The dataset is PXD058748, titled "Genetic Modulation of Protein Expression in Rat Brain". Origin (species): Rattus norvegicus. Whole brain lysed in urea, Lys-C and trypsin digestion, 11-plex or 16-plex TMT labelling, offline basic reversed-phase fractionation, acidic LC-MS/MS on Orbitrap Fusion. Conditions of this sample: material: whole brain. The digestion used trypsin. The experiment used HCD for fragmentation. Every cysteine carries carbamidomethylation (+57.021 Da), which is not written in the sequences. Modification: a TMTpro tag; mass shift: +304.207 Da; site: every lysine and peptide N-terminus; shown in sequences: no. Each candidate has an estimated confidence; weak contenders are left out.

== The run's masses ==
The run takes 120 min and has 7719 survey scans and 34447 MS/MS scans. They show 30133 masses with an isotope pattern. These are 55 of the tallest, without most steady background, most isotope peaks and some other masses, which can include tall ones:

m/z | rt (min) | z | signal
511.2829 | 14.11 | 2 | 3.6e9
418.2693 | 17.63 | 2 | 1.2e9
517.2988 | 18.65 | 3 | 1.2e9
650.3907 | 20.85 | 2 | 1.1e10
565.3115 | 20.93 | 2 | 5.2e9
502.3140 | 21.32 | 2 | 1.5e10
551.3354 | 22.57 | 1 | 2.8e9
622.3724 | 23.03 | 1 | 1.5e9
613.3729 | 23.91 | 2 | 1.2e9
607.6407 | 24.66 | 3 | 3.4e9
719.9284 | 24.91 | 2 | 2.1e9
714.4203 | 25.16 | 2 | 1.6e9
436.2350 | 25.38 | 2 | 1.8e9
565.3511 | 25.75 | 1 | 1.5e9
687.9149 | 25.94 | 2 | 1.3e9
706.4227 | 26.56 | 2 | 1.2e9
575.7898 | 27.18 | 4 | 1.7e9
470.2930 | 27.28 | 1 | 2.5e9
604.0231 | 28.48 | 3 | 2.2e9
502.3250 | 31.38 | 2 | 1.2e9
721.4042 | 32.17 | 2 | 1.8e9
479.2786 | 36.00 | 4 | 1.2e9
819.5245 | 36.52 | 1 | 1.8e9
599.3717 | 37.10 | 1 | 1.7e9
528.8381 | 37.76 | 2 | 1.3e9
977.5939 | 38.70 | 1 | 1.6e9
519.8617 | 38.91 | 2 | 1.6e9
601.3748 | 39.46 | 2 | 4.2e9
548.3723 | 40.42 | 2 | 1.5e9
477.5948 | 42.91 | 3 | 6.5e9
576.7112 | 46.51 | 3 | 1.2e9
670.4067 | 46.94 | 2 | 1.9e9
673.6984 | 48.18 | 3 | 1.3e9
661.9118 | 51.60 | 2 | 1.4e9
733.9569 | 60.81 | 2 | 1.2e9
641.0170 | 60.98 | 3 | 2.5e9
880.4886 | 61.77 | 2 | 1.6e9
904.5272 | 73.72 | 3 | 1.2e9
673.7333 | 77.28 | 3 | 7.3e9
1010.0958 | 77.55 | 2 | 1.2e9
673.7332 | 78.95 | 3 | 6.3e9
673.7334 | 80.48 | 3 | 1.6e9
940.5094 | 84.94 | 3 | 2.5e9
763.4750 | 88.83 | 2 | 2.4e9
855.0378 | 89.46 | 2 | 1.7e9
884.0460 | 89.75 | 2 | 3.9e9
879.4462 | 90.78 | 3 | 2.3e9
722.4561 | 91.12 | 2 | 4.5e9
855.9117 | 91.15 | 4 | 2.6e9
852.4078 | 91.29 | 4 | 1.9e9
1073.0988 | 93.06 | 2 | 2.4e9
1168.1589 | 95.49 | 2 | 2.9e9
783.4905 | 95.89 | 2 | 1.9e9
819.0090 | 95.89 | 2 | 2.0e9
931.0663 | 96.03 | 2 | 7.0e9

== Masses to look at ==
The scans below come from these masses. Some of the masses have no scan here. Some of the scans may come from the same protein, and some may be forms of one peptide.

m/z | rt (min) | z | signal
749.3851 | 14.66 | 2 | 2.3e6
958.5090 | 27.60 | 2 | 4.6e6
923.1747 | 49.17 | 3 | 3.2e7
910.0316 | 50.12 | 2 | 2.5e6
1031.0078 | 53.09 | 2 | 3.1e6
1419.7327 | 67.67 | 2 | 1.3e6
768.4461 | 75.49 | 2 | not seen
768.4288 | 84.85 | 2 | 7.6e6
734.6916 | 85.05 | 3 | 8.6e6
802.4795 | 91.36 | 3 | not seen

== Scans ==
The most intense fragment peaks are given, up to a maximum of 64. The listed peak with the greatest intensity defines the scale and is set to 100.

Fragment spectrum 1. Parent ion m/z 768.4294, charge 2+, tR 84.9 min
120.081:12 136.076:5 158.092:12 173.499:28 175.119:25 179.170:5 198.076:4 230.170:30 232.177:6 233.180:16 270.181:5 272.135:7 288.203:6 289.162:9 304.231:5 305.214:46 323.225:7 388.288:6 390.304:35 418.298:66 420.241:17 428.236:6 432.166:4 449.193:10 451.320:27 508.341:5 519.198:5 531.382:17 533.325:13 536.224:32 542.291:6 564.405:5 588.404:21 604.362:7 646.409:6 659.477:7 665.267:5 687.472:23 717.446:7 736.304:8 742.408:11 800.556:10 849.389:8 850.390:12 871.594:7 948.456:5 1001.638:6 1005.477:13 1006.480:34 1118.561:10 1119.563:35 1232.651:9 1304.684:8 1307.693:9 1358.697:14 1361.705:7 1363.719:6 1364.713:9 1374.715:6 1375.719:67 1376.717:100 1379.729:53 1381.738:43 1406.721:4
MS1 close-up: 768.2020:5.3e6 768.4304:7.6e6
Top hit: LLGVLAESCGGR
Estimated confidence: 99%
Protein: Threonine--tRNA ligase, mitochondrial (Tars2, Q68FW7)
Annotation:
175.119: y1
289.162: y3
449.193: y4
536.224: y5
665.267: y6
736.304: y7
849.389: y8
948.456: y9
1005.477: y10
1118.561: y11
418.298: b1
531.382: b2
588.404: b3
687.472: b4
800.556: b5
871.594: b6
158.092: y1-NH3
272.135: y3-NH3
432.166: y4-NH3
519.198: y5-NH3
390.304: a1
659.477: a4
270.181: int(LGV)
305.214: whole tag

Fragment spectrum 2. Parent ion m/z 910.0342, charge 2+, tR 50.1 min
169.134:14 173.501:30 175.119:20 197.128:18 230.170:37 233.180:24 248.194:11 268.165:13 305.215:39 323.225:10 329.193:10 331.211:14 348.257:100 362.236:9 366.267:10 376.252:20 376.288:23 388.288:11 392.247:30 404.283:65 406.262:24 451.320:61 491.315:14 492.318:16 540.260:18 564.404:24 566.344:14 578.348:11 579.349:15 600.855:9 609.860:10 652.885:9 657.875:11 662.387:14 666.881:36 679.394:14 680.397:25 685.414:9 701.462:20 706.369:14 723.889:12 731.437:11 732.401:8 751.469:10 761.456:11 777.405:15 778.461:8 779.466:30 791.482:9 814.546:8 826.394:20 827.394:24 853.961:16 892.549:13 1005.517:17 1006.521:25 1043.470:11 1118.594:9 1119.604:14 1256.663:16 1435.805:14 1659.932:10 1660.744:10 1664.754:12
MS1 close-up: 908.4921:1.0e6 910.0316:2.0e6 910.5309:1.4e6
Top hit: TANDAVELHIK
Estimated confidence: 99%
Protein: Prostaglandin F2 receptor negative regulator (Ptgfrn, Q62786)
Annotation:
451.320: y1
564.404: y2
701.462: y3
814.546: y4
406.262: b1
706.369: b4
777.405: b5
1005.517: b7
1118.594: b8
305.215: whole tag

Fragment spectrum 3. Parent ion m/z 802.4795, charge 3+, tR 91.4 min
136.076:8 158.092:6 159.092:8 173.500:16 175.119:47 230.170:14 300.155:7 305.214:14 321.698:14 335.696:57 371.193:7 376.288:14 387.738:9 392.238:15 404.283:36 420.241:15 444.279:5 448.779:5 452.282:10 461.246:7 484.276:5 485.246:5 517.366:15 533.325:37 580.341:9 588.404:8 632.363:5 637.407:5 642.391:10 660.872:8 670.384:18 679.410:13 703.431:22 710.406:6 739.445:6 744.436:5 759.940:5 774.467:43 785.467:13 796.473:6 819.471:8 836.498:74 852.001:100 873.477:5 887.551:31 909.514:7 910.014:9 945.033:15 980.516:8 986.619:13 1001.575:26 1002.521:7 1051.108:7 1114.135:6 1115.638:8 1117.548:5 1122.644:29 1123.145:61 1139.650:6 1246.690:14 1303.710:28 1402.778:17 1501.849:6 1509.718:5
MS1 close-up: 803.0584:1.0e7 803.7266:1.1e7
Top hit: VLADALVVGPSSRPPPGLSLR
Estimated confidence: 99%
Protein: Prostaglandin F2 receptor negative regulator (Ptgfrn, Q62786)
Annotation:
175.119: y1
642.391: y6
321.698: y6²⁺
739.445: y7
836.498: y8
632.363: y12²⁺
660.872: y13²⁺
710.406: y14²⁺
759.940: y15²⁺
852.001: y17²⁺
909.514: y18²⁺
945.033: y19²⁺
1001.575: y20²⁺
404.283: b1
517.366: b2
588.404: b3
703.431: b4
774.467: b5
887.551: b6
986.619: b7
785.467: b13²⁺
158.092: y1-NH3
819.471: y8-NH3
1246.690: y12-NH3
1303.710: y13-NH3
1402.778: y14-NH3
1501.849: y15-NH3
1051.108: b19-NH3²⁺
376.288: a1
796.473: precursor-H2O³⁺
300.155: int(LAD)
371.193: int(LADA)
305.214: whole tag
910.014: y18²⁺ M+1

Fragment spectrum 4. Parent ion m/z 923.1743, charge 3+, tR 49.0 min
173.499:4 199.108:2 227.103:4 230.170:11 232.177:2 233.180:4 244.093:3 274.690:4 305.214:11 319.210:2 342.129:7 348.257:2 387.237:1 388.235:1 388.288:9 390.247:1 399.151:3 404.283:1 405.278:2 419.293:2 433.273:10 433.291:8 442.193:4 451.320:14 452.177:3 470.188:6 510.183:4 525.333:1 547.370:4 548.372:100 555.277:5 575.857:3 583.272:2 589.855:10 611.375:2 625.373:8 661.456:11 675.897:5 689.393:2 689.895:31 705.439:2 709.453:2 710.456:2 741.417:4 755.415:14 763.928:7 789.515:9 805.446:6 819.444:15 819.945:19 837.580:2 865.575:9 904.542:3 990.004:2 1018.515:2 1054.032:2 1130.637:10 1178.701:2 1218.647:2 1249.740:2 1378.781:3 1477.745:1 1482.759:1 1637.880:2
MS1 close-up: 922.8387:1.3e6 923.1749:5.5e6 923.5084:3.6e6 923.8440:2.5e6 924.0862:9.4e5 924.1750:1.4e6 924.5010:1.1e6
Top hit: QKPSEAEMQPEDGALPK
Estimated confidence: 99%
Protein: A-kinase anchor protein 5 (Akap5, P24587)
Annotation:
451.320: y1
548.372: y2
274.690: y2²⁺
661.456: y3
789.515: y5
904.542: y6
1130.637: y8
433.273: b1
865.575: b2
433.291: b2²⁺
525.333: b4²⁺
1178.701: b5
589.855: b5²⁺
1249.740: b6
625.373: b6²⁺
1378.781: b7
689.895: b7²⁺
755.415: b8²⁺
1637.880: b9
819.444: b9²⁺
990.004: b12²⁺
1018.515: b13²⁺
1054.032: b14²⁺
405.278: a1
837.580: a2
199.108: int(PE-CO)
227.103: int(PE)
244.093: int(DGA)
342.129: int(PED)
399.151: int(PEDG)
470.188: int(QPED)
583.272: int(PEDGAL)
305.214: whole tag
819.945: b9²⁺ M+1

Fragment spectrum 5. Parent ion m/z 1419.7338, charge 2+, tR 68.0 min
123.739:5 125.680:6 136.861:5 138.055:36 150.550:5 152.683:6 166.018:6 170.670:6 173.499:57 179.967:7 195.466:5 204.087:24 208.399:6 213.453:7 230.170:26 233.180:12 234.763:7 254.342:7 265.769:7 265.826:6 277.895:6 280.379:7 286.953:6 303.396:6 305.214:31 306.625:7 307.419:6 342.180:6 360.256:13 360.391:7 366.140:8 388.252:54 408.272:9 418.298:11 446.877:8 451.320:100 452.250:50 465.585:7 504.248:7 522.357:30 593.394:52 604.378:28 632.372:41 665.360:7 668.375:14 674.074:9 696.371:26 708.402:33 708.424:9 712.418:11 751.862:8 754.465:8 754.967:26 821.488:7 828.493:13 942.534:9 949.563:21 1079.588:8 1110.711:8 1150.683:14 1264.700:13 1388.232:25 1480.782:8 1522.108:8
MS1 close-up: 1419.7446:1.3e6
Top hit: M[Oxidation]PFPVNHGASSEDSLLQDAAK
Estimated confidence: 90%
Protein: Ubiquitin carboxyl-terminal hydrolase isozyme L1 (Uchl1, Q00981)
Annotation:
451.320: y1
522.357: y2
593.394: y3
708.424: y4
949.563: y6
1264.700: y9
1480.782: y11
452.250: b1
696.371: b3
632.372: b3-CH4SO
828.493: b5-CH4SO
942.534: b6-CH4SO
668.375: a3
342.180: int(PFP)
305.214: whole tag

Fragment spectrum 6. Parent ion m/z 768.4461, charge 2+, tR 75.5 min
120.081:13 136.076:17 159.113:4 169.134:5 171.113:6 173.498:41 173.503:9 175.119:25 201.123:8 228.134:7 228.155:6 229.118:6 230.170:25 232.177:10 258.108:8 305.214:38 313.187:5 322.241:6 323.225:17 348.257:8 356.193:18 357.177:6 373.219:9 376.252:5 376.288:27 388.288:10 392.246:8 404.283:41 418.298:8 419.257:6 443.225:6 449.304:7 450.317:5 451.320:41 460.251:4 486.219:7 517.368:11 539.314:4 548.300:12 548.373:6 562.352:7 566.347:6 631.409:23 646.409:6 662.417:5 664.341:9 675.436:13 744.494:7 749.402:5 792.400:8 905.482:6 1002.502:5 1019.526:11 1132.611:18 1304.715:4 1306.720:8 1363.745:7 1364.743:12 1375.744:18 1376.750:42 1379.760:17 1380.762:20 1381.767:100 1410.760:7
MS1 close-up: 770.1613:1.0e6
Top hit: VLNIQGFSPTR
Estimated confidence: 99%
Protein: Alpha-1B-glycoprotein (A1bg, Q9EPH1)
Annotation:
175.119: y1
373.219: y3
460.251: y4
664.341: y6
792.400: y7
905.482: y8
1019.526: y9
1132.611: y10
404.283: b1
517.368: b2
631.409: b3
744.494: b4
356.193: y3-NH3
443.225: y4-NH3
1002.502: y9-NH3
376.288: a1
120.081: Imm-F
305.214: whole tag

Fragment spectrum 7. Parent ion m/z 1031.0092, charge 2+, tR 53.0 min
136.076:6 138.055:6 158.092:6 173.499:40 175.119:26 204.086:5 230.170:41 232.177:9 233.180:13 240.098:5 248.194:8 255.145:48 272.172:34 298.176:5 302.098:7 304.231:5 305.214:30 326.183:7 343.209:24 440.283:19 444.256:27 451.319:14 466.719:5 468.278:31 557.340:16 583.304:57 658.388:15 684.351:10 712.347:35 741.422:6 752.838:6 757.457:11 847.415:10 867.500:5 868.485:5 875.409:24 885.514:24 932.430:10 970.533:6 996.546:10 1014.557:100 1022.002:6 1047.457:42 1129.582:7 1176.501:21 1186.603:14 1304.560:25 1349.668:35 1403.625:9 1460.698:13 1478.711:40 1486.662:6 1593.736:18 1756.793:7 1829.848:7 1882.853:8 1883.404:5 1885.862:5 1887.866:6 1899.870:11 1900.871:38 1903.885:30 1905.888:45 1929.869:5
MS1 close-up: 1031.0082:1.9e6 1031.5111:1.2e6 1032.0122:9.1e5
Top hit: YDEYGDEQVTLTAPR
Estimated confidence: 99%
Protein: DNAJC18 (Dnajc18, F7F826)
Annotation:
175.119: y1
272.172: y2
343.209: y3
444.256: y4
557.340: y5
658.388: y6
757.457: y7
885.514: y8
1014.557: y9
1129.582: y10
1186.603: y11
1349.668: y12
1478.711: y13
1593.736: y14
468.278: b1
583.304: b2
712.347: b3
875.409: b4
932.430: b5
1047.457: b6
1176.501: b7
1304.560: b8
1403.625: b9
158.092: y1-NH3
255.145: y2-NH3
326.183: y3-NH3
867.500: y8-H2O
868.485: y8-NH3
996.546: y9-H2O
1460.698: y13-H2O
1486.662: b10-H2O
440.283: a1
684.351: a3
847.415: a4
1022.002: precursor-H2O²⁺
302.098: int(GDE)
136.076: Imm-Y
305.214: whole tag

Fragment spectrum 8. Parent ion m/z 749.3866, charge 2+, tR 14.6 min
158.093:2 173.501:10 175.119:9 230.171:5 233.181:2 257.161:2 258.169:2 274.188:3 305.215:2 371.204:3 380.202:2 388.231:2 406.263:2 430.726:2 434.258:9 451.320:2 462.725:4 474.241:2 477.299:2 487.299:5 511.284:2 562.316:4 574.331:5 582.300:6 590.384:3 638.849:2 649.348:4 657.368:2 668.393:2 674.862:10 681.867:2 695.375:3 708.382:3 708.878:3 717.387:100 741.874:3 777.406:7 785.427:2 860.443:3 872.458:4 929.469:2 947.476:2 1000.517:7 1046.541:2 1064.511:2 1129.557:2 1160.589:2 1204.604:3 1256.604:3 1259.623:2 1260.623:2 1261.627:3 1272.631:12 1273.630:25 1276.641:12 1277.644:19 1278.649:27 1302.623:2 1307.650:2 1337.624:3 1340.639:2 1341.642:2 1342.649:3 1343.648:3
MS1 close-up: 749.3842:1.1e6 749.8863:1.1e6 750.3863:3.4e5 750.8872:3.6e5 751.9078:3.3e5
Top hit: EQSQM[Oxidation]SVNVR
Estimated confidence: 99%
Protein: Threonine--tRNA ligase, mitochondrial (Tars2, Q68FW7)
Annotation:
175.119: y1
274.188: y2
388.231: y3
487.299: y4
574.331: y5
1064.511: y9
434.258: b1
562.316: b2
649.348: b3
777.406: b4
158.093: y1-NH3
257.161: y2-NH3
371.204: y3-NH3
657.368: y6-CH4SO
785.427: y7-CH4SO
872.458: y8-CH4SO
1000.517: y9-CH4SO
860.443: b5-CH4SO
947.476: b6-CH4SO
1046.541: b7-CH4SO
1160.589: b8-CH4SO
406.263: a1
717.387: precursor-CH4SO²⁺
305.215: whole tag

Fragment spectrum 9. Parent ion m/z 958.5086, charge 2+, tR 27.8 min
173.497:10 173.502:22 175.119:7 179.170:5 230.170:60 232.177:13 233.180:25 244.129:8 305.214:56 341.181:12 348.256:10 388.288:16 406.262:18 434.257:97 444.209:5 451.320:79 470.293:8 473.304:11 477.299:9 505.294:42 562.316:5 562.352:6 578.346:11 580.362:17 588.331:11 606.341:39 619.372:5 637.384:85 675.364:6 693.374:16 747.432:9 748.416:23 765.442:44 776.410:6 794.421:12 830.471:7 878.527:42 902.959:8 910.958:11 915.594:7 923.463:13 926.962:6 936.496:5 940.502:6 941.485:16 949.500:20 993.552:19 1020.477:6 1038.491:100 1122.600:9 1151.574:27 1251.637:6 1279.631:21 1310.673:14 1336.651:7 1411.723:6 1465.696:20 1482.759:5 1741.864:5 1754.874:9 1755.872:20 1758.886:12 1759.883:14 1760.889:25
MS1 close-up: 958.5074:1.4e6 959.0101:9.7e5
Top hit: EATSTEDIQGEK
Estimated confidence: 99%
Protein: DENN domain containing 4A (Dennd4a, D4A518)
Annotation:
451.320: y1
580.362: y2
637.384: y3
765.442: y4
878.527: y5
993.552: y6
1122.600: y7
1310.673: y9
1411.723: y10
1482.759: y11
434.257: b1
505.294: b2
606.341: b3
693.374: b4
794.421: b5
923.463: b6
1038.491: b7
1151.574: b8
1279.631: b9
1336.651: b10
1465.696: b11
562.352: y2-H2O
619.372: y3-H2O
747.432: y4-H2O
748.416: y4-NH3
588.331: b3-H2O
675.364: b4-H2O
776.410: b5-H2O
1020.477: b7-H2O
406.262: a1
477.299: a2
578.346: a3
1251.637: a9
949.500: precursor-H2O²⁺
305.214: whole tag

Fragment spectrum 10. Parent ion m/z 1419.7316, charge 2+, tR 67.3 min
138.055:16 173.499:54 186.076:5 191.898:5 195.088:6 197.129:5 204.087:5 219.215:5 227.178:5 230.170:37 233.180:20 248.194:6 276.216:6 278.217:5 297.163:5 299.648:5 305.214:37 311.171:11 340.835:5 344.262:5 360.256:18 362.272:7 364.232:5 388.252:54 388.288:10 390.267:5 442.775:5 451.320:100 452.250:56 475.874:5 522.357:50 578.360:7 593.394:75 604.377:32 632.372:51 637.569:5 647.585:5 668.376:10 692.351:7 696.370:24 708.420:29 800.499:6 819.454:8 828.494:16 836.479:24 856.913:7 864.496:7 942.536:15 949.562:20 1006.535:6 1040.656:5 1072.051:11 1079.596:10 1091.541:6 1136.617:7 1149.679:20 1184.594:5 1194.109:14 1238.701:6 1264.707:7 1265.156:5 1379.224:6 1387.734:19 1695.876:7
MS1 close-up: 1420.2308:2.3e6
Same precursor as scan 5. Shared peaks include that scan's b1, b3, y1, y2, y3, y4, y6 and y9.
Top hit: M[Oxidation]PFPVNHGASSEDSLLQDAAK
Estimated confidence: 99%
Protein: Ubiquitin carboxyl-terminal hydrolase isozyme L1 (Uchl1, Q00981)
Annotation:
451.320: y1
522.357: y2
593.394: y3
708.420: y4
836.479: y5
949.562: y6
1149.679: y8
1264.707: y9
1695.876: y14
1072.051: y18²⁺
1194.109: y20²⁺
452.250: b1
696.370: b3
1006.535: b6
819.454: y5-NH3
632.372: b3-CH4SO
828.494: b5-CH4SO
942.536: b6-CH4SO
1079.596: b7-CH4SO
1136.617: b8-CH4SO
668.376: a3
1387.734: precursor-CH4SO²⁺
195.088: int(HG)
197.129: int(PV)
311.171: int(PVN)
692.351: int(PFPVNH)
305.214: whole tag

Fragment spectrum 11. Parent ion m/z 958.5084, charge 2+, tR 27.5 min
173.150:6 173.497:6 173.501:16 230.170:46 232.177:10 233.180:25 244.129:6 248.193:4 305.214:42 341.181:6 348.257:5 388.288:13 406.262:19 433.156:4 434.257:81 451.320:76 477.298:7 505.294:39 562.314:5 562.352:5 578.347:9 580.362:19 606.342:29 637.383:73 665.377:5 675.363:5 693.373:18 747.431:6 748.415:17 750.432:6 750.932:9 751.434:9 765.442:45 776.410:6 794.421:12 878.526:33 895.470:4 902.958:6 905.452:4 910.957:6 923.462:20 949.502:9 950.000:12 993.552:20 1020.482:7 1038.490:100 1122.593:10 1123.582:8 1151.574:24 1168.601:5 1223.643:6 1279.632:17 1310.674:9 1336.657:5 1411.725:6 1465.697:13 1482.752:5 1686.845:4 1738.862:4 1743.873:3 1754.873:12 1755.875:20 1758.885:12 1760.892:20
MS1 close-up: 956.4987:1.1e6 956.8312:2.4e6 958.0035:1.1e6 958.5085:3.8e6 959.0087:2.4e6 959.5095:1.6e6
The same precursor as scan 9 and at about the same time. Shared peaks include that scan's y3, y4, y5, y6, y7, y9, y10 and y11.
Top hit: EATSTEDIQGEK
Estimated confidence: 99%
Protein: DENN domain containing 4A (Dennd4a, D4A518)
Annotation:
451.320: y1
580.362: y2
637.383: y3
765.442: y4
878.526: y5
993.552: y6
1122.593: y7
1223.643: y8
1310.674: y9
1411.725: y10
1482.752: y11
434.257: b1
505.294: b2
606.342: b3
693.373: b4
794.421: b5
923.462: b6
1038.490: b7
1151.574: b8
1279.632: b9
1336.657: b10
1465.697: b11
562.352: y2-H2O
747.431: y4-H2O
748.415: y4-NH3
675.363: b4-H2O
776.410: b5-H2O
905.452: b6-H2O
1020.482: b7-H2O
406.262: a1
477.298: a2
578.347: a3
665.377: a4
895.470: a6
1123.582: a8
949.502: precursor-H2O²⁺
950.000: precursor-NH3²⁺
433.156: int(STED)
305.214: whole tag

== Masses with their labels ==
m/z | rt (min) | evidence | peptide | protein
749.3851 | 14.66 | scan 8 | EQSQM[Oxidation]SVNVR | Tars2
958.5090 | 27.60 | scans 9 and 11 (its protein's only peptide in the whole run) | EATSTEDIQGEK | Dennd4a (rests on one peptide)
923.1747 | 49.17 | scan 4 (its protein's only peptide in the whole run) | QKPSEAEMQPEDGALPK | Akap5 (rests on one peptide)
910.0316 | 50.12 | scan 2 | TANDAVELHIK | Ptgfrn
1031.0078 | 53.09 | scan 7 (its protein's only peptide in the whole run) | YDEYGDEQVTLTAPR | Dnajc18 (rests on one peptide)
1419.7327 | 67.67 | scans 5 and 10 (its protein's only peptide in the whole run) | M[Oxidation]PFPVNHGASSEDSLLQDAAK | Uchl1 (rests on one peptide)
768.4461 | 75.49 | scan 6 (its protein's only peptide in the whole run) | VLNIQGFSPTR | A1bg (rests on one peptide)
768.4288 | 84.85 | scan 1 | LLGVLAESCGGR | Tars2
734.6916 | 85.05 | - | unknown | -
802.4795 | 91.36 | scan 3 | VLADALVVGPSSRPPPGLSLR | Ptgfrn

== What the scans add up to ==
- Scans 1 and 8: 2 peptides of Threonine--tRNA ligase, mitochondrial (Tars2, Q68FW7). These scans cover residues 600-611 and 680-689 of its 723 residues.
- Scans 2 and 3: 2 peptides of Prostaglandin F2 receptor negative regulator (Ptgfrn, Q62786). These scans cover residues 97-107 and 140-160 of its 879 residues.